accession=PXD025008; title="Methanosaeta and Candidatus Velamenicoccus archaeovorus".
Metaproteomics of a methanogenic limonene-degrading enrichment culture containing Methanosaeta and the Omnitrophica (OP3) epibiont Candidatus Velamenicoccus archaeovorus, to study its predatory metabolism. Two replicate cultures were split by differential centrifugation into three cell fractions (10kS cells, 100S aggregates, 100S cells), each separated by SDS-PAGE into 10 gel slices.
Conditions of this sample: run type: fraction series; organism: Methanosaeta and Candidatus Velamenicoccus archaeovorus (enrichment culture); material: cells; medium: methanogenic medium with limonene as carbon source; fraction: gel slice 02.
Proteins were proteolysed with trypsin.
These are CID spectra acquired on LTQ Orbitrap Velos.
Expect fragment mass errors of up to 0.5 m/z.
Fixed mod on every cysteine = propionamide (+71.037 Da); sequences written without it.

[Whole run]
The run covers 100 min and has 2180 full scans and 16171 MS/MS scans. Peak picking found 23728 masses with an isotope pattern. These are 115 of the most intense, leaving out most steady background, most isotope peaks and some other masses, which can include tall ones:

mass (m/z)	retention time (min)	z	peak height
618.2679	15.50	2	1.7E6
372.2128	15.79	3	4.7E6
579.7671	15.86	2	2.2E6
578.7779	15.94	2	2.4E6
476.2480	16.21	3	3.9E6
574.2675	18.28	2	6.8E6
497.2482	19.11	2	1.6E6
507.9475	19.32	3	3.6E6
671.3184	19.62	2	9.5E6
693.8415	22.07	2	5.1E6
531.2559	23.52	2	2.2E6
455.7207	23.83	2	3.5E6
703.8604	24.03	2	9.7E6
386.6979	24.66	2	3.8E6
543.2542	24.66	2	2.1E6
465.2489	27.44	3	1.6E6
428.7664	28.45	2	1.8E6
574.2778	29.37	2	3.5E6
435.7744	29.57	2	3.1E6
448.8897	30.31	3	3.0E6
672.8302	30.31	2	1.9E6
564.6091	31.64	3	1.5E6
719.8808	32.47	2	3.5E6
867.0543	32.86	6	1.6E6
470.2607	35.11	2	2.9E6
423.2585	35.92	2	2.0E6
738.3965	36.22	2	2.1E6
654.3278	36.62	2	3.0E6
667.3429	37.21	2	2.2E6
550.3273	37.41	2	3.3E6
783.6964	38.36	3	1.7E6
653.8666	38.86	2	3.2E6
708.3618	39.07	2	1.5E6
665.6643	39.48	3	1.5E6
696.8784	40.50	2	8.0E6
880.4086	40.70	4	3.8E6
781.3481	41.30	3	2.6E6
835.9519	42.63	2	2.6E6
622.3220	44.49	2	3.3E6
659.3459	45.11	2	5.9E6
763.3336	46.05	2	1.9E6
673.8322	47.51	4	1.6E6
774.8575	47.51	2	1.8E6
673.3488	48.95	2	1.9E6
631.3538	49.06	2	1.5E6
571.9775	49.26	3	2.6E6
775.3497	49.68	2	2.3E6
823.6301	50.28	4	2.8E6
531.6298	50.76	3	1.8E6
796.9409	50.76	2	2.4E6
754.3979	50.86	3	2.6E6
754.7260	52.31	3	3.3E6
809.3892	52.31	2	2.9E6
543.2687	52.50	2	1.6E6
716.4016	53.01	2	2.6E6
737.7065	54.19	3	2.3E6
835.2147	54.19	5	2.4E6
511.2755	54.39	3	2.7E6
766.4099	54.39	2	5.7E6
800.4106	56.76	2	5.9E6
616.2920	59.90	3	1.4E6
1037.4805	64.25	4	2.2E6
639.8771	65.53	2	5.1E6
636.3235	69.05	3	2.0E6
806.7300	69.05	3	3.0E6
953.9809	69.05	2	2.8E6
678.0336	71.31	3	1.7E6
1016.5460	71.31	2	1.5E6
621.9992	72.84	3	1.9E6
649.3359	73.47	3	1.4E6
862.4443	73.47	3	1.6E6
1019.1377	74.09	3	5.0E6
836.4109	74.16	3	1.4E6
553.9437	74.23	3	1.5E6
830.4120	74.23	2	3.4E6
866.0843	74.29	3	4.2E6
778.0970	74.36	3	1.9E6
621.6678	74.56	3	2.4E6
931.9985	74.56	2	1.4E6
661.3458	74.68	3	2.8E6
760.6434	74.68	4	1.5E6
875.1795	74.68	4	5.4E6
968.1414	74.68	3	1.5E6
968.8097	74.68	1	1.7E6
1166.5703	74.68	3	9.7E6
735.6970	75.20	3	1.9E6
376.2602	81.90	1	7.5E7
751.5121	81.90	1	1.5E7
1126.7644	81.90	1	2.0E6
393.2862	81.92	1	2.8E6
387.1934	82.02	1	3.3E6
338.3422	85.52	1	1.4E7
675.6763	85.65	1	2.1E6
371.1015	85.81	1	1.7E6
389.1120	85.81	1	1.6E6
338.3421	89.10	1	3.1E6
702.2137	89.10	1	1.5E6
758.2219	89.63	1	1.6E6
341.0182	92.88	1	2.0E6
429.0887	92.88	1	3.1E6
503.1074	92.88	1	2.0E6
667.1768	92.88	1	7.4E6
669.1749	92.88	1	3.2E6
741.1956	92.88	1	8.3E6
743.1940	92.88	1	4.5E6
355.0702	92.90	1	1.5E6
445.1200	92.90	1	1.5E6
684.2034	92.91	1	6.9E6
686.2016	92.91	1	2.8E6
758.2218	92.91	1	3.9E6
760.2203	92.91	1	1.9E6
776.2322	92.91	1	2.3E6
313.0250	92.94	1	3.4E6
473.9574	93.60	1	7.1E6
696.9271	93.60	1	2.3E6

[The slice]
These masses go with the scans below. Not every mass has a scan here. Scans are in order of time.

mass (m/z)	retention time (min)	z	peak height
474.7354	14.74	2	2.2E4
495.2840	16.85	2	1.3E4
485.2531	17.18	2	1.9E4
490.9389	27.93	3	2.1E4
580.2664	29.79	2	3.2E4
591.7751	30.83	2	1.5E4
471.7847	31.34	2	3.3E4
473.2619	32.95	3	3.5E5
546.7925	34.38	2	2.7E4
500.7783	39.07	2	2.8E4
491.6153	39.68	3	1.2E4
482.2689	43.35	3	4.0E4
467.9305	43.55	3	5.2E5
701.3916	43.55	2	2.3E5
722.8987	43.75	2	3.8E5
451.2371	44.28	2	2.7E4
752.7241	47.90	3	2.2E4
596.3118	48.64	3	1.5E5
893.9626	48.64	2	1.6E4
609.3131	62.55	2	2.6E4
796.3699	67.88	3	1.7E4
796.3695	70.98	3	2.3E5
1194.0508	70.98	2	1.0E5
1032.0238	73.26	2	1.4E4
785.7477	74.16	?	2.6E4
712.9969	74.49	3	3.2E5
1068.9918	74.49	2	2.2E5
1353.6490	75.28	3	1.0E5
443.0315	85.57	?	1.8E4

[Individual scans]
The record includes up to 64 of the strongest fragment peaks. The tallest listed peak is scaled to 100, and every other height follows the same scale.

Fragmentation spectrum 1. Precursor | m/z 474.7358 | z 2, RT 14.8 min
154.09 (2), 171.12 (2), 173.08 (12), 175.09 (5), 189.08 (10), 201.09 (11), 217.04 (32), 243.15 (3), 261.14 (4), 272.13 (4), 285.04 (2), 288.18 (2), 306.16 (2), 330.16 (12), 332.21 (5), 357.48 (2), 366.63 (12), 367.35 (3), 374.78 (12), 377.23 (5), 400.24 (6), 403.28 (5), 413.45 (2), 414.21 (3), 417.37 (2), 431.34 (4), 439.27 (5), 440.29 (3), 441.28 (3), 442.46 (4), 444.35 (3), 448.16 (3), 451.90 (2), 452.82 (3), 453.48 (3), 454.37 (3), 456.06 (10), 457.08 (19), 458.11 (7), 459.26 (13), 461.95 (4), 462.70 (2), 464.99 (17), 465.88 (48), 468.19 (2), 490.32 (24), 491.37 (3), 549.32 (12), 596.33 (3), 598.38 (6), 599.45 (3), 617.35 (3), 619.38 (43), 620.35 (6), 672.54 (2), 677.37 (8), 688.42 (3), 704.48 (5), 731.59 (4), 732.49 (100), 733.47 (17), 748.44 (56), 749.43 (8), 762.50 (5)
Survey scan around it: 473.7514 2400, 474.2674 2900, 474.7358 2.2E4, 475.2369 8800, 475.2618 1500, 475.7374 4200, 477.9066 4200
Assignments:
261.14	y3
332.21	y4
403.28	y5
490.32	y6
619.38	y7
732.49	y8
366.63	y8++
217.04	b2
330.16	b3
459.26	b4
617.35	b6
688.42	b7
243.15	y3-H2O
189.08	a2
465.88	p-H2O++
491.37	y6 13C
620.35	y7 13C
733.47	y8 13C
Best hit: SELESAAGGK
Conf.: 99%

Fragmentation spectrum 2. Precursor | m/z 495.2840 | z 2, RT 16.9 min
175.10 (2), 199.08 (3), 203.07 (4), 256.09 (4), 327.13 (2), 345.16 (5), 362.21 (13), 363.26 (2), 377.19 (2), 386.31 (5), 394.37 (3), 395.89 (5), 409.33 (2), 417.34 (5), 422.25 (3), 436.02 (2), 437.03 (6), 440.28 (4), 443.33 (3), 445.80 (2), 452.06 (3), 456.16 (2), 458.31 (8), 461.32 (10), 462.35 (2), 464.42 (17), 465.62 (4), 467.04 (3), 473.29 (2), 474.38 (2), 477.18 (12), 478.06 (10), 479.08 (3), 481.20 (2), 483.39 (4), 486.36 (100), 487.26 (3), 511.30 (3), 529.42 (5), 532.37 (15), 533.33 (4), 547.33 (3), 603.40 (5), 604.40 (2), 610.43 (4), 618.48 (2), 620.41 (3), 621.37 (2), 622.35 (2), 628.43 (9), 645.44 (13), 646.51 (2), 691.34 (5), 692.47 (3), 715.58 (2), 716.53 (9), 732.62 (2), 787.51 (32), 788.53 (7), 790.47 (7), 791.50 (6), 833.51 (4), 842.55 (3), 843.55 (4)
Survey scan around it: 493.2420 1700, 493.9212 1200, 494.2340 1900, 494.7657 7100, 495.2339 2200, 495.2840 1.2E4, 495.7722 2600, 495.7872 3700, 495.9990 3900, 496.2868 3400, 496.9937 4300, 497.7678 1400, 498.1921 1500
Assignments:
362.21	y3
461.32	y4
532.37	y5
645.44	y6
716.53	y7
787.51	y8
203.07	b2
458.31	b5
529.42	b6
628.43	b7
843.55	b9
443.33	y4-H2O
256.09	b3-H2O
327.13	b4-H2O
440.28	b5-H2O
511.30	b6-H2O
610.43	b7-H2O
175.10	a2
486.36	p-H2O++
363.26	y3 13C
462.35	y4 13C
533.33	y5 13C
646.51	y6 13C
788.53	y8 13C
Best hit: TTAALAVSQK
Conf.: 99%

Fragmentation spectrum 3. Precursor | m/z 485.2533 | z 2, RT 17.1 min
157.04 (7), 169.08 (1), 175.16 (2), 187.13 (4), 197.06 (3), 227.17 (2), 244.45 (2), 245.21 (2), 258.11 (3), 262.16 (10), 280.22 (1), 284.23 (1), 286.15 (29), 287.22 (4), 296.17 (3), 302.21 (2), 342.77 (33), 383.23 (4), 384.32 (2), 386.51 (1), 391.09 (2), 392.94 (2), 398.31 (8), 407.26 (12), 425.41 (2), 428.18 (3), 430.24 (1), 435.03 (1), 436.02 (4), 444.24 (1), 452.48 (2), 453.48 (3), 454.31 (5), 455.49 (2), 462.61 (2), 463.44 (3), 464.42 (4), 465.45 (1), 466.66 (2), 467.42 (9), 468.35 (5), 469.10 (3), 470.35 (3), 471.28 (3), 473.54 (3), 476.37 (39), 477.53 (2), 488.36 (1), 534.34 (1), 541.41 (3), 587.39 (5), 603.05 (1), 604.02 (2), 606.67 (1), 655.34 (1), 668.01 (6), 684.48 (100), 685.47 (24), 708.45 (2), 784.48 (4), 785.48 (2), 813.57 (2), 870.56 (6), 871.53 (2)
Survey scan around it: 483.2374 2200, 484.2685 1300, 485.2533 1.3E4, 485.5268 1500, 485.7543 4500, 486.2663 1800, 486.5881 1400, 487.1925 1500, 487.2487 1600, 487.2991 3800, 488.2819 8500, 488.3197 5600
Assignments:
262.16	y2
587.39	y5
684.48	y6
342.77	y6++
407.26	y7++
870.56	y8
286.15	b3
383.23	b4
470.35	y4-H2O
398.31	y7-H2O++
464.42	b5-H2O
258.11	a3
454.31	a5
476.37	p-H2O++
465.45	b5-H2O 13C
685.47	y6 13C
871.53	y8 13C
Best hit: VGEPVPESR
Conf.: 99%

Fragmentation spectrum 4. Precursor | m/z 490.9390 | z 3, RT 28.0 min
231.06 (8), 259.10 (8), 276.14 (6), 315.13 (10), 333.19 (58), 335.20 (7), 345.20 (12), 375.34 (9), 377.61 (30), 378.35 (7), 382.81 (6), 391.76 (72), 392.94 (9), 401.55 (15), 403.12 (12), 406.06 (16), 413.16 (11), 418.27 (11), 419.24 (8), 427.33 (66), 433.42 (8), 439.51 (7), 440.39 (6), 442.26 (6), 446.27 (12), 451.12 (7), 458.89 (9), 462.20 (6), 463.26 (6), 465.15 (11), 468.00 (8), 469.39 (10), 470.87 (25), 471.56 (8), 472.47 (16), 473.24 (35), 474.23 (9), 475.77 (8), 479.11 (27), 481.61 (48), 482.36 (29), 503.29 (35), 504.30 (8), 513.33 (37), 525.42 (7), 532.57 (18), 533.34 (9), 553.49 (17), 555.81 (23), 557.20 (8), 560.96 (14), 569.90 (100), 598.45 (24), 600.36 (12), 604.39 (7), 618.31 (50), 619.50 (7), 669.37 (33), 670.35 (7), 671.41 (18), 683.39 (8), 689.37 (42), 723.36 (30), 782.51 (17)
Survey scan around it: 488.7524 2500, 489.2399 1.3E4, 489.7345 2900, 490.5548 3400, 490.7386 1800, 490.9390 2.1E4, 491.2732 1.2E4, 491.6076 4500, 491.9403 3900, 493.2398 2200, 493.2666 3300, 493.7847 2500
Assignments:
276.14	y2
333.19	y3
446.27	y4
503.29	y5
618.31	y6
689.37	y7
345.20	y7++
669.37	b6
335.20	b6++
782.51	b7
391.76	b7++
427.33	b8++
513.33	b10++
569.90	b11++
598.45	b12++
259.10	y2-NH3
315.13	y3-H2O
442.26	y9-H2O++
382.81	b7-H2O++
418.27	b8-H2O++
475.77	b9-H2O++
560.96	b11-H2O++
619.50	y6 13C
670.35	b6 13C
Best hit: VRQGEVIADGIGTR
Conf.: 99%

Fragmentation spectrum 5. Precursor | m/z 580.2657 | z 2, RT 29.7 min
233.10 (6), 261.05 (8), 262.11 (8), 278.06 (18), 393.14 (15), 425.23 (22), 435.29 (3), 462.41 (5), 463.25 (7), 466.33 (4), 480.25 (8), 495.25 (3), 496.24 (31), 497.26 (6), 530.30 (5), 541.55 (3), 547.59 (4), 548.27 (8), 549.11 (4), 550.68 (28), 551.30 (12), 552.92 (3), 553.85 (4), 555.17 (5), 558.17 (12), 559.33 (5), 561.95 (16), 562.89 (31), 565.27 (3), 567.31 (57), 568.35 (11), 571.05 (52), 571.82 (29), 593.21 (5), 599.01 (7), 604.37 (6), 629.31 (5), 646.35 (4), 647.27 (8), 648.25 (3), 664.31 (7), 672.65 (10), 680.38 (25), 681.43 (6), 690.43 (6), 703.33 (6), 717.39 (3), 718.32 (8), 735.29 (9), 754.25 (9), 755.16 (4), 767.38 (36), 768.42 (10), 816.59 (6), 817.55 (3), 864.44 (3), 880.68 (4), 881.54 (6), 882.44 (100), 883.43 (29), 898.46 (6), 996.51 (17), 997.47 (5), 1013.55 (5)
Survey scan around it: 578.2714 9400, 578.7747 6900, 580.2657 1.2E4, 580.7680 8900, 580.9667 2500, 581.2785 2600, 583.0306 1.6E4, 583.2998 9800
Assignments:
262.11	y2
425.23	y3
496.24	y4
567.31	y5
680.38	y6
767.38	y7
882.44	y8
996.51	y9
278.06	b2
393.14	b3
480.25	b4
593.21	b5
664.31	b6
735.29	b7
898.46	b8
1013.55	b9
864.44	y8-H2O
261.05	b2-NH3
463.25	b4-NH3
646.35	b6-H2O
647.27	b6-NH3
717.39	b7-H2O
718.32	b7-NH3
565.27	a5
571.05	p-H2O++
497.26	y4 13C
568.35	y5 13C
648.25	b6-NH3 13C
681.43	y6 13C
768.42	y7 13C
883.43	y8 13C
997.47	y9 13C
Best hit: YNDSLAAYDK
Conf.: 99%

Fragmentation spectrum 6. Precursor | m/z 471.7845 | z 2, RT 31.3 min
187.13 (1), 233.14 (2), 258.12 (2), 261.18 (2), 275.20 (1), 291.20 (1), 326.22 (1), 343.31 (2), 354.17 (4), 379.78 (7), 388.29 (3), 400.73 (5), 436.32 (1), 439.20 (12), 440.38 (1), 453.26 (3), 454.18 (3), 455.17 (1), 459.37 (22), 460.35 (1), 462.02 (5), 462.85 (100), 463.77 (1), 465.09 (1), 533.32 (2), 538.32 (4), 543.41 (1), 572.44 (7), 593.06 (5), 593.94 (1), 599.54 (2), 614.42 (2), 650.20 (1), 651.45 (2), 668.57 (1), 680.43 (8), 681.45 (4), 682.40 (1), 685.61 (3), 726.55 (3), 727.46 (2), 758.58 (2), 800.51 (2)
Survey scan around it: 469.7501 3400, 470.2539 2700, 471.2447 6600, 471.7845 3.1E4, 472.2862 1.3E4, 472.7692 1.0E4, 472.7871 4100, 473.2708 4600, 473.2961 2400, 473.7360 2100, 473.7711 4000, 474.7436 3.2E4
Assignments:
388.29	y3
459.37	y4
572.44	y5
685.61	y6
354.17	b3-NH3
538.32	b5-NH3
651.45	b6-NH3
462.85	p-H2O++
460.35	y4 13C
Best hit: QEIIALQK
Conf.: 98%

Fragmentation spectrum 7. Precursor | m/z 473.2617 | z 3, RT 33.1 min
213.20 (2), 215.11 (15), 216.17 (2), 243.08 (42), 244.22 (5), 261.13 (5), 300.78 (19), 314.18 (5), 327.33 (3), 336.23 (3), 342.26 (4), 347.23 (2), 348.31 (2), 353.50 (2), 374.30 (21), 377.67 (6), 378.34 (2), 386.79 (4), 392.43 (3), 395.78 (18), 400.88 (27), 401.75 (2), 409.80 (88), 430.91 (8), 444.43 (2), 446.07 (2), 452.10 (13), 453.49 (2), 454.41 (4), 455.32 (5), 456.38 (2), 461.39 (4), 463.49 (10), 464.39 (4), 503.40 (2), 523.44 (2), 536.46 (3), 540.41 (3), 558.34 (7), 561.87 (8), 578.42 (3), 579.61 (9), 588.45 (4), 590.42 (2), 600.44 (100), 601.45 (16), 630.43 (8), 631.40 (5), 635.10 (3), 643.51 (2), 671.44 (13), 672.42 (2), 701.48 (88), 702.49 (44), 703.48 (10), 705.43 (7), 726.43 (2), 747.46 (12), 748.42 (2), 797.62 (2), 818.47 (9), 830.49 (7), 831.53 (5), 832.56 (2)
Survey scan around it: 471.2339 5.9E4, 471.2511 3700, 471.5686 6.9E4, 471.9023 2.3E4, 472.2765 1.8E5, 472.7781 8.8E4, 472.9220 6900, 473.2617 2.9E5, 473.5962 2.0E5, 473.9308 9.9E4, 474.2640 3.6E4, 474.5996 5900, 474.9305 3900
Assignments:
347.23	y3
503.40	y5
600.44	y6
300.78	y6++
747.46	y7
374.30	y7++
430.91	y8++
588.45	y11++
243.08	b2
558.34	b5
671.44	b6
336.23	b6++
818.47	b7
409.80	b7++
536.46	b10++
540.41	b5-H2O
400.88	b7-H2O++
215.11	a2
579.61	y11-H2O++ or b11++
601.45	y6 13C
672.42	b6 13C
748.42	y7 13C
Best hit: NKDISLM[+15.9949]PGVSIK
Conf.: 99%

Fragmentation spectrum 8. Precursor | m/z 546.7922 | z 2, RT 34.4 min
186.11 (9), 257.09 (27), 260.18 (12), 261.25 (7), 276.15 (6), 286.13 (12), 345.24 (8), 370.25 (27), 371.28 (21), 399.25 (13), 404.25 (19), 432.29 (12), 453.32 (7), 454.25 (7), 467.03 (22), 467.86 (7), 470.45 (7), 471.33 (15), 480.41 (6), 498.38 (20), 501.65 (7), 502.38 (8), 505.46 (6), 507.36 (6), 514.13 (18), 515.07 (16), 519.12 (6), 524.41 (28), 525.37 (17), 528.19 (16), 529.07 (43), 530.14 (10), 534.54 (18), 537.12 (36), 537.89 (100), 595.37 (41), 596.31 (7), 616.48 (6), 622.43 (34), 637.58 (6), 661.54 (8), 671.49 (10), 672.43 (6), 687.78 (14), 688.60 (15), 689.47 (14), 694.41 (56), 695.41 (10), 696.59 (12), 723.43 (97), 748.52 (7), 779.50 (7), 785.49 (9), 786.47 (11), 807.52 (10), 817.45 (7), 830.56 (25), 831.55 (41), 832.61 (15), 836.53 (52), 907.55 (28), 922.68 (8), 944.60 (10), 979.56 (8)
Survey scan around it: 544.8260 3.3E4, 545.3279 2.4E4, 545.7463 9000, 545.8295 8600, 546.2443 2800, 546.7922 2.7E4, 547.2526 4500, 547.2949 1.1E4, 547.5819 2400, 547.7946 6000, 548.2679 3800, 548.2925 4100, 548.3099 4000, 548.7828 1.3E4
Assignments:
404.25	y4
622.43	y6
723.43	y7
836.53	y8
907.55	y9
186.11	b2
257.09	b3
370.25	b4
471.33	b5
817.45	b9
453.32	b5-H2O
524.41	b6-H2O
671.49	b7-H2O
537.89	p-H2O++
Best hit: NAALTAFGATR
Conf.: 99%

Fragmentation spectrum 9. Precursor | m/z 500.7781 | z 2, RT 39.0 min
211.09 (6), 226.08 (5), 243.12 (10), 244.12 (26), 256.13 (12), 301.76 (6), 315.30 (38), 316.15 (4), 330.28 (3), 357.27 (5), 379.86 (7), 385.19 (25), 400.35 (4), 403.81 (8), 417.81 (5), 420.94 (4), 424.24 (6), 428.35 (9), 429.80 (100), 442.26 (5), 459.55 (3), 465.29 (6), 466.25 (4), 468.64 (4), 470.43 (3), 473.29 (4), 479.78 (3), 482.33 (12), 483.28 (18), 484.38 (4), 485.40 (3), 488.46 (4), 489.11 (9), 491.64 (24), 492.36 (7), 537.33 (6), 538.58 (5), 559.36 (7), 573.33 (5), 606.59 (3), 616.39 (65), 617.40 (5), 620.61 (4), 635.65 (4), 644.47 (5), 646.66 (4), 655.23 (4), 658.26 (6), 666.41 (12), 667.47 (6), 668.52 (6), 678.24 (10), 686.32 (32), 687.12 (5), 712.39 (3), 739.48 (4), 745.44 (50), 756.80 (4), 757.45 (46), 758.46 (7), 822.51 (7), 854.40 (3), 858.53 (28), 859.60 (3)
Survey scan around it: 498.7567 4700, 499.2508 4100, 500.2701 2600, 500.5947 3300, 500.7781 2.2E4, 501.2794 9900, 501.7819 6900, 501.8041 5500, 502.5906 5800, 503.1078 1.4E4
Assignments:
244.12	y2
315.30	y3
428.35	y4
559.36	y5
616.39	y6
745.44	y7
858.53	y8
429.80	y8++
256.13	b3
385.19	b4
442.26	b5
573.33	b6
686.32	b7
757.45	b8
854.40	b9
424.24	b5-H2O
739.48	b8-H2O
357.27	a4
491.64	p-H2O++
617.40	y6 13C
687.12	b7 13C
758.46	b8 13C
859.60	y8 13C
Best hit: AALEGMLAPK
Conf.: 99%

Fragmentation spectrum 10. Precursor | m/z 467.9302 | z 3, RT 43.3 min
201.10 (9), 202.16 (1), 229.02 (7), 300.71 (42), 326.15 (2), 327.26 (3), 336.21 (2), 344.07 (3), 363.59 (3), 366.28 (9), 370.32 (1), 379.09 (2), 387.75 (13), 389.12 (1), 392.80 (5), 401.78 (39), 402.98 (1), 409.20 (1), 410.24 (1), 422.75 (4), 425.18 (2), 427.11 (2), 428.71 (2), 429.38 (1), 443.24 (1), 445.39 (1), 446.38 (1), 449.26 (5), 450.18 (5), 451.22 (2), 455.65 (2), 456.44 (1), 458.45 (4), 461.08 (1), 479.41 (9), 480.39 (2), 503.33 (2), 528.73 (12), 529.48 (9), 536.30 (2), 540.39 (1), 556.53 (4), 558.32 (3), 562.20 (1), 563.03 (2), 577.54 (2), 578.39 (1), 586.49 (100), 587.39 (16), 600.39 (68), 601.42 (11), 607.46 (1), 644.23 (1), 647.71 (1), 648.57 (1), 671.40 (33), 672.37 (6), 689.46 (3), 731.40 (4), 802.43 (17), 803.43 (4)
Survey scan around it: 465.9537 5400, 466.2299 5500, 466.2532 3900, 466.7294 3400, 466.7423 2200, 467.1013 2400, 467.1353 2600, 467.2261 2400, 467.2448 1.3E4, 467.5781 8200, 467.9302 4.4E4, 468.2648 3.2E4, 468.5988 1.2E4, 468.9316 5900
Compared with scan 7, this peptide measures about 15.99 Da lighter. Shared peaks include scan 7's b5, b6, b6++, y5, y6 and y6++. Shifted by that mass, divided by the ion's charge: that scan's b7 to 802.43, b7++ to 401.78, b10++ to 528.73, y7 to 731.40, y7++ to 366.28.
Assignments:
503.33	y5
600.39	y6
300.71	y6++
731.40	y7
366.28	y7++
422.75	y8++
558.32	b5
671.40	b6
336.21	b6++
802.43	b7
401.78	b7++
450.18	b8++
528.73	b10++
327.26	b6-H2O++
392.80	b7-H2O++
601.42	y6 13C
672.37	b6 13C
803.43	b7 13C
Best hit: NKDISLMPGVSIK
Conf.: 98%

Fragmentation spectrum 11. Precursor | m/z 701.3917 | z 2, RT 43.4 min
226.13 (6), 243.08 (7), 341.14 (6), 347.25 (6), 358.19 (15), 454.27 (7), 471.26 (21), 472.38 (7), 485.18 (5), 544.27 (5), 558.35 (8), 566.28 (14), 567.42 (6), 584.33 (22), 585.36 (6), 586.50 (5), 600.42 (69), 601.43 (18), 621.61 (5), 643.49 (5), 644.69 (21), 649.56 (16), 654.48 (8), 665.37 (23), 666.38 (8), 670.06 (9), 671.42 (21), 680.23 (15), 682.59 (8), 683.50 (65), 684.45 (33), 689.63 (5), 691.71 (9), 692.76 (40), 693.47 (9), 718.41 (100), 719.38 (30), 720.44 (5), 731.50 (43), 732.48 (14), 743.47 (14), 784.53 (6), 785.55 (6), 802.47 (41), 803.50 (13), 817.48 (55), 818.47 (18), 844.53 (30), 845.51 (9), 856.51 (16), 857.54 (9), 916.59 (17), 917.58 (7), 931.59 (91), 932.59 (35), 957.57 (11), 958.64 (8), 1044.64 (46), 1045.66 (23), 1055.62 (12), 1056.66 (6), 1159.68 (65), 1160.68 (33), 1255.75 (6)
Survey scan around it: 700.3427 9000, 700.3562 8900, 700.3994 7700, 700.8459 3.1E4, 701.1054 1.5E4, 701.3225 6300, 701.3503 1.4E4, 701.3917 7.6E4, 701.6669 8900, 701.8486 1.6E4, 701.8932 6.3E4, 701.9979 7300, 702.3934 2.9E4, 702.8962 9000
Same neutral mass as scan 10, at another charge and at about the same time. Recurring here: that scan's b5, b6, b7, y6 and y7.
Assignments:
347.25	y3
600.42	y6
731.50	y7
844.53	y8
931.59	y9
1044.64	y10
1159.68	y11
644.69	y12++
358.19	b3
471.26	b4
558.35	b5
671.42	b6
802.47	b7
1055.62	b10
1255.75	b12
226.13	b2-NH3
341.14	b3-NH3
454.27	b4-NH3
654.48	b6-NH3
784.53	b7-H2O
643.49	a6
692.76	p-H2O++
472.38	b4 13C
601.43	y6 13C
732.48	y7 13C
803.50	b7 13C
845.51	y8 13C
932.59	y9 13C
1045.66	y10 13C
1056.66	b10 13C
1160.68	y11 13C
Best hit: NKDISLMPGVSIK
Conf.: 99%

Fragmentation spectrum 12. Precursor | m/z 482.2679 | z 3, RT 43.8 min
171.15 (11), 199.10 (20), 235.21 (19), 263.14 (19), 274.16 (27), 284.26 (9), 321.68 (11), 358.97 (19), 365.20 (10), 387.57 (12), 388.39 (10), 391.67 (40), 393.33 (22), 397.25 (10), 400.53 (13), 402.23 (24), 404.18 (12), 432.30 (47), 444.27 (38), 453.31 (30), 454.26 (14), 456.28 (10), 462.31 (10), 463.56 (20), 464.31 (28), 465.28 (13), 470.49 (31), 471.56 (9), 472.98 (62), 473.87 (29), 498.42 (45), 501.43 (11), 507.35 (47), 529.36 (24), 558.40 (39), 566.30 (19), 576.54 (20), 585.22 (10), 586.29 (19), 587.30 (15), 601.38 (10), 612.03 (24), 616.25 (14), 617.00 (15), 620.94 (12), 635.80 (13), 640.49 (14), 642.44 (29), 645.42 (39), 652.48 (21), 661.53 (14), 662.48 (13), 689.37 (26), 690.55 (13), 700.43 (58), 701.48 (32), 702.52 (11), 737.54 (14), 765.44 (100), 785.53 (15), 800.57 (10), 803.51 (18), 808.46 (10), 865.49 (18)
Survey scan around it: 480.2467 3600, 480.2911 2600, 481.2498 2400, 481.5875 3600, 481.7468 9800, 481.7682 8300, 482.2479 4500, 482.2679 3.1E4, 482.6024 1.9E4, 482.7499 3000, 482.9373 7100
Assignments:
274.16	y2
501.43	y4
558.40	y5
645.42	y6
358.97	y7++
803.51	y8
402.23	y8++
507.35	y10++
620.94	y13++
432.30	b5
529.36	b6
642.44	b7
321.68	b7++
365.20	b8++
800.57	b9
444.27	b10++
472.98	b11++
586.29	b13++
Best hit: FGAGVPISASGNIVR
Conf.: 99%

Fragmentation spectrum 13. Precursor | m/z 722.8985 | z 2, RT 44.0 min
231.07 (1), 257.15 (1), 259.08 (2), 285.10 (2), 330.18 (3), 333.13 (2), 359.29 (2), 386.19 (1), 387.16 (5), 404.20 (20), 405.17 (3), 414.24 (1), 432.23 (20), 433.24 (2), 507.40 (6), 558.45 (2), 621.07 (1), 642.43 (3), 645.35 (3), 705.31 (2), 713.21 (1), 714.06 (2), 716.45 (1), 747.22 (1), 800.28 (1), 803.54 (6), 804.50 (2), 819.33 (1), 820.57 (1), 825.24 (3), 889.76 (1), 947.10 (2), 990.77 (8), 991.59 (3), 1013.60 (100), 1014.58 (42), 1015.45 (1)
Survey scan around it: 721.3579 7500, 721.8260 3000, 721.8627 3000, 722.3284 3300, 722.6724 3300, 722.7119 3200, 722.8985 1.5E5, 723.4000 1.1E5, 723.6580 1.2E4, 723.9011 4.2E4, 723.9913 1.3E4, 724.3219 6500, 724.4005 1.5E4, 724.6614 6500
Same neutral mass as scan 12, in a different charge state and at about the same time. Recurring here: that scan's b5, b7, y6, y8 and y10++.
Assignments:
387.16	y3
645.35	y6
803.54	y8
1013.60	y10
507.40	y10++
333.13	b4
432.23	b5
642.43	b7
404.20	a5
714.06	p-H2O++
433.24	b5 13C
804.50	y8 13C
1014.58	y10 13C
Best hit: FGAGVPISASGNIVR
Conf.: 99%

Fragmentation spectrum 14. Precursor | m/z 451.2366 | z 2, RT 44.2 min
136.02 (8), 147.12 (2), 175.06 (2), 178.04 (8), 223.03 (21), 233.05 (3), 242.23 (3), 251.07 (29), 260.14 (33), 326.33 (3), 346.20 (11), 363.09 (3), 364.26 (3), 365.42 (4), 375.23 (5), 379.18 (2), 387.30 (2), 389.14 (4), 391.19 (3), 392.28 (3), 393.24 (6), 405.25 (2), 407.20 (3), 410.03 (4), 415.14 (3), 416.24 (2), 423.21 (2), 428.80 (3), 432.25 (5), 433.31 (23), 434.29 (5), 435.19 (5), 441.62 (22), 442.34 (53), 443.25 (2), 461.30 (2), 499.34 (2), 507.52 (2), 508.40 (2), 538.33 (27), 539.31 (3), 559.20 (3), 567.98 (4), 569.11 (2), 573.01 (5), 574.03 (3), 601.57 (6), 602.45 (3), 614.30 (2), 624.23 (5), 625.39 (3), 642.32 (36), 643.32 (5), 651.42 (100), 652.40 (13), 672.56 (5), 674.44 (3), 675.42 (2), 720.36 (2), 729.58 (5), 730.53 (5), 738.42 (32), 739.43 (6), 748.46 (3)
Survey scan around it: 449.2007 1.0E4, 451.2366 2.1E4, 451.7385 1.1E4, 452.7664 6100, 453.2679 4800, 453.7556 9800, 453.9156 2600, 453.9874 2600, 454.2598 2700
Assignments:
147.12	y1
260.14	y2
375.23	y3
538.33	y4
651.42	y5
738.42	y6
251.07	b2
642.32	b5
242.23	y2-H2O
720.36	y6-H2O
233.05	b2-H2O
346.20	b3-H2O
624.23	b5-H2O
223.03	a2
442.34	p-H2O++
539.31	y4 13C
643.32	b5 13C
652.40	y5 13C
739.43	y6 13C
Best hit: YSLYDLK
Conf.: 99%

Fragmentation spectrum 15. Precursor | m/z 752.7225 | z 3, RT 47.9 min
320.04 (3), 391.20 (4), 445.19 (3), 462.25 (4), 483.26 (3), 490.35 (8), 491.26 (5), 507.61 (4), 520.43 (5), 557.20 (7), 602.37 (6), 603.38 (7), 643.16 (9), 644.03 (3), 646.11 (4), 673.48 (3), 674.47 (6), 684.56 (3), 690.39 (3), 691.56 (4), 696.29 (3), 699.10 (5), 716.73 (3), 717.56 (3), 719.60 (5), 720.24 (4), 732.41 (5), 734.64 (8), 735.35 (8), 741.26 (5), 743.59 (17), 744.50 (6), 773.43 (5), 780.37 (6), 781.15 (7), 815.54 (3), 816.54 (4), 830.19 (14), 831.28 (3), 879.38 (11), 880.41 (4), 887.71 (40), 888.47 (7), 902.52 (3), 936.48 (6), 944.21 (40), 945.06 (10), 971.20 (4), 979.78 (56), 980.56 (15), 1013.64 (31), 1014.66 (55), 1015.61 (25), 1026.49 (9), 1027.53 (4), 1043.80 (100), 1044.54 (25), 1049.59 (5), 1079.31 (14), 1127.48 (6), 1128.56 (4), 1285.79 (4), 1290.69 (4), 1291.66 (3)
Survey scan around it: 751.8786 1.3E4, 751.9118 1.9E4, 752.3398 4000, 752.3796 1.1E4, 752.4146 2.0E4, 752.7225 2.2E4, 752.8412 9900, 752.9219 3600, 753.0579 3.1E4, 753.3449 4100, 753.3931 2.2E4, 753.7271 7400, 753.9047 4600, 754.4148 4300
Assignments:
602.37	y5
699.10	y12++
780.37	y13++
830.19	y14++
887.71	y15++
944.21	y16++
979.78	y17++
1014.66	y18++
1043.80	y19++
1079.31	y20++
483.26	b6
Best hit: VAGAALDVYVEEPPKDCPLAK
Conf.: 98%

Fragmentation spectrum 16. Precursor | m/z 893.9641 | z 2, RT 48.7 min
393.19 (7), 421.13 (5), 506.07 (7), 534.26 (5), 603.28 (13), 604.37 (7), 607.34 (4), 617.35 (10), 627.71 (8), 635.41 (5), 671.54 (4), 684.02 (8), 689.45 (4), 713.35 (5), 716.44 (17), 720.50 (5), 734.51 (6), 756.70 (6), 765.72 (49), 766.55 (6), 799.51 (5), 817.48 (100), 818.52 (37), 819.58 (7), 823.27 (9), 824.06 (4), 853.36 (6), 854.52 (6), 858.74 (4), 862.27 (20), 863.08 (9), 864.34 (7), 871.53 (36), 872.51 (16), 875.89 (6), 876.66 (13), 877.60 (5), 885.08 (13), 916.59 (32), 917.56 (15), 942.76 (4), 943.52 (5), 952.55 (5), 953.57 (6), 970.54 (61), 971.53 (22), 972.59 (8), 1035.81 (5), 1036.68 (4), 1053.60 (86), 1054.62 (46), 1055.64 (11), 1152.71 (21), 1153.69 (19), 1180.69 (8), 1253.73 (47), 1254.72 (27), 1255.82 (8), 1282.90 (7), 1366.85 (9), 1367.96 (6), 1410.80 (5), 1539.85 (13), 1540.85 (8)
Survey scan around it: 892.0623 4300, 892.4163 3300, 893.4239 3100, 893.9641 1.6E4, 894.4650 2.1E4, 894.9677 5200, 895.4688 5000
Assignments:
720.50	y6
817.48	y7
916.59	y8
1053.60	y9
1152.71	y10
1253.73	y11
1366.85	y12
684.02	y12++
765.72	y13++
823.27	y14++
858.74	y15++
421.13	b4
534.26	b5
635.41	b6
734.51	b7
871.53	b8
970.54	b9
1180.69	b11
1410.80	b13
1539.85	b14
799.51	y7-H2O
617.35	b6-H2O
716.44	b7-H2O
952.55	b9-H2O
953.57	b9-NH3
393.19	a4
885.08	p-H2O++
818.52	y7 13C
872.51	b8 13C
917.56	y8 13C
971.53	b9 13C
1054.62	y9 13C
1153.69	y10 13C
1254.72	y11 13C
1367.96	y12 13C
1540.85	b14 13C
Best hit: AADYITVHVPLTEETK
Conf.: 99%

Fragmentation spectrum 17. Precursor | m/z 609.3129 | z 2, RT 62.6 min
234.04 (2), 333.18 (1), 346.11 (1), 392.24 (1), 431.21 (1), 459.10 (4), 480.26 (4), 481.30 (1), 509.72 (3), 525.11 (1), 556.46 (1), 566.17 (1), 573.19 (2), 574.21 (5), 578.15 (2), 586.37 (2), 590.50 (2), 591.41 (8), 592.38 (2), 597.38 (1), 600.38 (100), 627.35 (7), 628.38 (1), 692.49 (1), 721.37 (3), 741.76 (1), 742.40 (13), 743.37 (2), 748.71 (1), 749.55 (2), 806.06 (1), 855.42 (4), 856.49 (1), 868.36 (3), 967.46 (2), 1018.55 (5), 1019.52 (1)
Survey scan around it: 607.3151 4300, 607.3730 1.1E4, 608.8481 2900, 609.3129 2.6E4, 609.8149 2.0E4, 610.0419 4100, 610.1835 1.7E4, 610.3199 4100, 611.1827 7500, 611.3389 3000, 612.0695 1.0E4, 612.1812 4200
Assignments:
480.26	y4
627.35	y5
742.40	y6
855.42	y7
1018.55	y8
509.72	y8++
591.41	b5
459.10	b4-NH3
574.21	b5-NH3
721.37	b6-NH3
868.36	b7-NH3
600.38	p-H2O++
481.30	y4 13C
592.38	b5 13C
628.38	y5 13C
743.37	y6 13C
856.49	y7 13C
1019.52	y8 13C
Best hit: QAYLDFFVSK
Conf.: 99%

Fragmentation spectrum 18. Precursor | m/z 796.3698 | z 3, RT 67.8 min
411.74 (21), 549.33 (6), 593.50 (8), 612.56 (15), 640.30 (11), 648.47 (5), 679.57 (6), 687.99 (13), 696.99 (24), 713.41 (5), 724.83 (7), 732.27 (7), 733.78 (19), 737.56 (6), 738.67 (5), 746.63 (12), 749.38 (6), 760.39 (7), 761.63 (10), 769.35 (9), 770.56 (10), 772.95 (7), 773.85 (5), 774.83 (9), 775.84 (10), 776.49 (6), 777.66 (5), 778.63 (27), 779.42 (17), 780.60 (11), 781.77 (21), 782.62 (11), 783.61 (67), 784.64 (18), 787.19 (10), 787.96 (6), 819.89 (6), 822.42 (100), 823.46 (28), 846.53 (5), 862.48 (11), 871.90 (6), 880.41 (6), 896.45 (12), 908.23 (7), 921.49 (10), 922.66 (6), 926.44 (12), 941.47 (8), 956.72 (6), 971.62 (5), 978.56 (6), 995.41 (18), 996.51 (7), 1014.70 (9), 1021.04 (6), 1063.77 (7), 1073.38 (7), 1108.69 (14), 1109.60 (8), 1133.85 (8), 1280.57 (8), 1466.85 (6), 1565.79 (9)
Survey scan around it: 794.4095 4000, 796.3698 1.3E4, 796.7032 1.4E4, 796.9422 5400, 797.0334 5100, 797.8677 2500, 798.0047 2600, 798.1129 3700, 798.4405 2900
Assignments:
822.42	y7
411.74	y7++
921.49	y8
640.30	y11++
696.99	y12++
746.63	y13++
819.89	y14++
749.38	b7
896.45	b8
995.41	b9
1108.69	b10
612.56	b11++
1280.57	b12
1466.85	b13
733.78	b13++
1565.79	b14
783.61	b14++
687.99	y12-H2O++
737.56	y13-H2O++
846.53	y15-H2O++
732.27	b7-NH3
978.56	b9-NH3
724.83	b13-H2O++
823.46	y7 13C
922.66	y8 13C
996.51	b9 13C
1109.60	b10 13C
Best hit: FAETDNAFVIDGWVPSDQYGR
Conf.: 90%

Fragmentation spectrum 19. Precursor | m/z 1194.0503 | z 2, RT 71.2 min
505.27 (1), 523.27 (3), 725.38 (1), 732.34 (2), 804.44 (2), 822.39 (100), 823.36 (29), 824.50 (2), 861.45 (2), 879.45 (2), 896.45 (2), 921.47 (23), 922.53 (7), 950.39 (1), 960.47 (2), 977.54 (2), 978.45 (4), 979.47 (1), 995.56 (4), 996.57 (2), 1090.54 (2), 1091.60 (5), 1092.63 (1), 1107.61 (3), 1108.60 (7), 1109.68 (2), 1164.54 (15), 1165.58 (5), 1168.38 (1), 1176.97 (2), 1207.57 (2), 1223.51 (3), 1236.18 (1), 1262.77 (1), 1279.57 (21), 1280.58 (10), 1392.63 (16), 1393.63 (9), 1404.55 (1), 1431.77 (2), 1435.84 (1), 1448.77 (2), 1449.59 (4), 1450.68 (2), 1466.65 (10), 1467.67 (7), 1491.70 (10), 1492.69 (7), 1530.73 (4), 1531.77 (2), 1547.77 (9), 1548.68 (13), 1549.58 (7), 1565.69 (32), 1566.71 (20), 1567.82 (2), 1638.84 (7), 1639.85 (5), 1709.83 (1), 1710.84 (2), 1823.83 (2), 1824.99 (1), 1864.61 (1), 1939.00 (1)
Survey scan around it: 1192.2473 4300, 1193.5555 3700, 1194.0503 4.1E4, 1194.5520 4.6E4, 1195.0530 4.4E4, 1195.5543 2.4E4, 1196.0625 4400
The same neutral mass as scan 18, in a different charge state, but 3 min later. Shared peaks include that scan's b9, b10, b12, b13, b14, y7 and y8.
Assignments:
523.27	y4
822.39	y7
921.47	y8
1107.61	y9
1164.54	y10
1279.57	y11
1392.63	y12
1491.70	y13
1638.84	y14
995.56	b9
1108.60	b10
1223.51	b11
1280.58	b12
1466.65	b13
1565.69	b14
804.44	y7-H2O
978.45	b9-NH3
1091.60	b10-NH3
1448.77	b13-H2O
1449.59	b13-NH3
1547.77	b14-H2O
1548.68	b14-NH3
823.36	y7 13C
922.53	y8 13C
979.47	b9-NH3 13C
996.57	b9 13C
1092.63	b10-NH3 13C
1109.68	b10 13C
1165.58	y10 13C
1393.63	y12 13C
1450.68	b13-NH3 13C
1467.67	b13 13C
1492.69	y13 13C
1549.58	b14-NH3 13C
1566.71	b14 13C
1639.85	y14 13C
Best hit: FAETDNAFVIDGWVPSDQYGR
Conf.: 99%

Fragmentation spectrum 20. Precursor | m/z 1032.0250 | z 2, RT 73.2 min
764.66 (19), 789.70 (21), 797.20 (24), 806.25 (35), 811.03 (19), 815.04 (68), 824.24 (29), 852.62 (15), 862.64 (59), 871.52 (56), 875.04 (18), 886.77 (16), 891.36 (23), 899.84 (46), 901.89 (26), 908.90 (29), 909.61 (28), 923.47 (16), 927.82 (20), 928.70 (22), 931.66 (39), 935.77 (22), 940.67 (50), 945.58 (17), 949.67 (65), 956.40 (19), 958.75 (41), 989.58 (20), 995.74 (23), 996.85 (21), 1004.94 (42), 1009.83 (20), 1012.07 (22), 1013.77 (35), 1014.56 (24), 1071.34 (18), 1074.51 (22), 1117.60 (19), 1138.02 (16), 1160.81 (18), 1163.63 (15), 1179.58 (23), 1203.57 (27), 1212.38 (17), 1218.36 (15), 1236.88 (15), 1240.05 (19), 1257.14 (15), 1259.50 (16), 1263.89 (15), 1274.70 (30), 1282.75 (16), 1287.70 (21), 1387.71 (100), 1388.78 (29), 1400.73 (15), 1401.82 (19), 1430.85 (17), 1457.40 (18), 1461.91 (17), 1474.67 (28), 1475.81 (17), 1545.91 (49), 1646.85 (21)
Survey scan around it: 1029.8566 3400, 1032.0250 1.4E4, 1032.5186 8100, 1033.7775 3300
Assignments:
989.58	y10
945.58	b9
1074.51	b10
1203.57	b11
1274.70	b12
1387.71	b13
1474.67	b14
1545.91	b15
1646.85	b16
958.75	b19++
1388.78	b13 13C
1475.81	b14 13C
Best hit: KVEEGTTSLEEALSATIGVE
Conf.: 99%

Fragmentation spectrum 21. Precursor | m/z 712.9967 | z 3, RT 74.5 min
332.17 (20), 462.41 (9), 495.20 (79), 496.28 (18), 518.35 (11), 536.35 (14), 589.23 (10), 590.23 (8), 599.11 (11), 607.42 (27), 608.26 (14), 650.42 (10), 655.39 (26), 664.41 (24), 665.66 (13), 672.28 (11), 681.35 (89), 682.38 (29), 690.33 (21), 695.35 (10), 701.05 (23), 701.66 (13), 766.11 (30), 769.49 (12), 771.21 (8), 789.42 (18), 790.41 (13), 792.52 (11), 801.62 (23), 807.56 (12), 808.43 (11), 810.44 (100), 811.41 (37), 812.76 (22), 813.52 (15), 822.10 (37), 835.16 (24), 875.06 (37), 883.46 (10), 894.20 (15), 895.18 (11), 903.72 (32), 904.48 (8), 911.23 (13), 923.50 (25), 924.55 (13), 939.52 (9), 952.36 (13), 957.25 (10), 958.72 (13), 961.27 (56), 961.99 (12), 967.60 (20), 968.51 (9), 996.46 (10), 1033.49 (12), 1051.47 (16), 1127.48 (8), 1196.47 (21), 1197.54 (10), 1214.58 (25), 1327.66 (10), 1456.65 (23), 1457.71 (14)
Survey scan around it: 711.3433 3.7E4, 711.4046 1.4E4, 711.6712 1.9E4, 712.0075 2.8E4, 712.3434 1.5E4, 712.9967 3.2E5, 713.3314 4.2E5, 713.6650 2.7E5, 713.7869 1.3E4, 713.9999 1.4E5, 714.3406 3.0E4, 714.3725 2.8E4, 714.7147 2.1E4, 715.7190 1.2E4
Assignments:
332.17	y3
495.20	y4
681.35	y5
810.44	y6
923.50	y7
766.11	y12++
801.62	y13++
875.06	y14++
961.27	y16++
536.35	b5
1051.47	b10
1214.58	b11
1327.66	b12
1456.65	b13
822.10	b14++
903.72	b15++
967.60	b16++
589.23	b6-H2O
690.33	b7-H2O
789.42	b8-H2O
1033.49	b10-H2O
655.39	b12-H2O++
664.41	b12++ or y5-NH3
496.28	y4 13C
682.38	y5 13C
811.41	y6 13C
924.55	y7 13C
1457.71	b13 13C
Best hit: SETAFATVDEYLEWYQGK
Conf.: 99%

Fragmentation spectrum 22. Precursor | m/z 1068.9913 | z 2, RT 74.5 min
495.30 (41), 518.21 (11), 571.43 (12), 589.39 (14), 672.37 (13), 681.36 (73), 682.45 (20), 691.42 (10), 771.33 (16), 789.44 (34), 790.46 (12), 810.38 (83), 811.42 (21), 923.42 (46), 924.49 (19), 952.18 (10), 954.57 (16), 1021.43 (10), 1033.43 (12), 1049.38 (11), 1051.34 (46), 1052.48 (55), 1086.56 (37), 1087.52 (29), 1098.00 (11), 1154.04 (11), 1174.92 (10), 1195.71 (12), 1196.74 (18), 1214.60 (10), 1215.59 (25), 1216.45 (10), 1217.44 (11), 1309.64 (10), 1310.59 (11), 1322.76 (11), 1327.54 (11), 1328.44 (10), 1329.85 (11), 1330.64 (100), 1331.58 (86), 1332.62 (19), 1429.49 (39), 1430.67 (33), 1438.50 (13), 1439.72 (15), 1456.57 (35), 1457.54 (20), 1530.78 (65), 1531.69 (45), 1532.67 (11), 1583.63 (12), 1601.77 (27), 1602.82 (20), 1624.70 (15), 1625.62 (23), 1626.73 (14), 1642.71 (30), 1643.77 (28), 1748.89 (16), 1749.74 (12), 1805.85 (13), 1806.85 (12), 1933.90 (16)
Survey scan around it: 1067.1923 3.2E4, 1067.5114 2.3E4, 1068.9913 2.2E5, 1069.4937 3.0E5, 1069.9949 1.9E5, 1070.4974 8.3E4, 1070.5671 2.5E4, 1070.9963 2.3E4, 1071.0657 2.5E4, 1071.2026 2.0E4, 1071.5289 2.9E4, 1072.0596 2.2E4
Same neutral mass as scan 21, in a different charge state and at about the same time. Shared peaks include scan 21's b10, b11, b12, b13, y4, y5, y6 and y7.
Assignments:
495.30	y4
681.36	y5
810.38	y6
923.42	y7
1086.56	y8
1215.59	y9
1330.64	y10
1429.49	y11
1530.78	y12
1601.77	y13
1748.89	y14
1051.34	b10
1214.60	b11
1327.54	b12
1456.57	b13
1642.71	b14
1805.85	b15
1933.90	b16
518.21	b5-H2O
589.39	b6-H2O
789.44	b8-H2O
1033.43	b10-H2O
1309.64	b12-H2O
1624.70	b14-H2O
682.45	y5 13C
790.46	b8-H2O 13C
811.42	y6 13C
924.49	y7 13C
1087.52	y8 13C
1216.45	y9 13C
1328.44	b12 13C
1331.58	y10 13C
1430.67	y11 13C
1457.54	b13 13C
1531.69	y12 13C
1602.82	y13 13C
1643.77	b14 13C
1749.74	y14 13C
1806.85	b15 13C
Best hit: SETAFATVDEYLEWYQGK
Conf.: 99%

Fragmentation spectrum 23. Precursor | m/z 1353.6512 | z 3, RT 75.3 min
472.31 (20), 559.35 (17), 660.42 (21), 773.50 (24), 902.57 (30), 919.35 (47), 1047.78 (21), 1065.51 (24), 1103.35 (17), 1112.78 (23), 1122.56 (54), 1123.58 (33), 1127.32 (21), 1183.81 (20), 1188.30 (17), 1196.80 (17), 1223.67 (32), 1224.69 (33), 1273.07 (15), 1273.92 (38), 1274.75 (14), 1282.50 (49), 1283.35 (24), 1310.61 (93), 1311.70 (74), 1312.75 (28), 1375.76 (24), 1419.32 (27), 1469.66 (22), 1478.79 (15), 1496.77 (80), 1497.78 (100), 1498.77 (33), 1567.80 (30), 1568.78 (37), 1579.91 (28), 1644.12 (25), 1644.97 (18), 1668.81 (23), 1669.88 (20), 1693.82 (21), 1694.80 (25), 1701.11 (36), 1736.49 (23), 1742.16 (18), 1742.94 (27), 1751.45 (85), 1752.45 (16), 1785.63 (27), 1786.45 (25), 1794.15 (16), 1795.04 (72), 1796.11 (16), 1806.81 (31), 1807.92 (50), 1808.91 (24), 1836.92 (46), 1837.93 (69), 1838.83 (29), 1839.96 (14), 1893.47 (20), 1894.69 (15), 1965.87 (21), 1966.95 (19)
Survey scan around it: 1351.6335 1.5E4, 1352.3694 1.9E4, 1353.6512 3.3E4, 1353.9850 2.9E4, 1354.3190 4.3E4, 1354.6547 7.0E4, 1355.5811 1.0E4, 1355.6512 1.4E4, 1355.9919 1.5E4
Assignments:
472.31	y4
559.35	y5
660.42	y6
773.50	y7
902.57	y8
1065.51	y9
1122.56	y10
1223.67	y11
1310.61	y12
1496.77	y13
1567.80	y14
1668.81	y15
1836.92	y17
1965.87	y18
1127.32	y21++
1183.81	y22++
1693.82	b14
1806.81	b15
1282.50	b23++
1469.66	b26++
1497.78	b27++
1644.12	b29++
1478.79	y13-H2O
1273.07	b23-H2O++
1047.78	b18++ or y19++
1123.58	y10 13C
1311.70	y12 13C
1669.88	y15 13C
1694.80	b14 13C
1966.95	y18 13C
Best hit: FNVLDFDTFQHLSELSAEEPATAWSTGYELTSPVTR
Conf.: 90%

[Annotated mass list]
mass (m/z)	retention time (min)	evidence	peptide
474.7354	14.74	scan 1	SELESAAGGK
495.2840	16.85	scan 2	TTAALAVSQK
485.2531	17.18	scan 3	VGEPVPESR
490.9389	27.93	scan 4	VRQGEVIADGIGTR
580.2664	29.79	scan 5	YNDSLAAYDK
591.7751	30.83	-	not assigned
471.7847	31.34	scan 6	QEIIALQK
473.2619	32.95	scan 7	NKDISLM[+15.9949]PGVSIK
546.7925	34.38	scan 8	NAALTAFGATR
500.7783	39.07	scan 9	AALEGMLAPK
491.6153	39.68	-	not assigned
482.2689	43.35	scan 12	FGAGVPISASGNIVR
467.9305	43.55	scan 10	NKDISLMPGVSIK
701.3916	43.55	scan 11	NKDISLMPGVSIK
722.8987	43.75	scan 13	FGAGVPISASGNIVR
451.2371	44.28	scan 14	YSLYDLK
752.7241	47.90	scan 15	VAGAALDVYVEEPPKDCPLAK
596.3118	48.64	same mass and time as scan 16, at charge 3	AADYITVHVPLTEETK
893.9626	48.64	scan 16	AADYITVHVPLTEETK
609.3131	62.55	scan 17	QAYLDFFVSK
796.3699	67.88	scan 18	FAETDNAFVIDGWVPSDQYGR
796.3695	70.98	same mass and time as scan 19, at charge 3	FAETDNAFVIDGWVPSDQYGR
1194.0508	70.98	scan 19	FAETDNAFVIDGWVPSDQYGR
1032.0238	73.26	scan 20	KVEEGTTSLEEALSATIGVE
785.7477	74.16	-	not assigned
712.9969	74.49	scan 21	SETAFATVDEYLEWYQGK
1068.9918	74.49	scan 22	SETAFATVDEYLEWYQGK
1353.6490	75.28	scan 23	FNVLDFDTFQHLSELSAEEPATAWSTGYELTSPVTR
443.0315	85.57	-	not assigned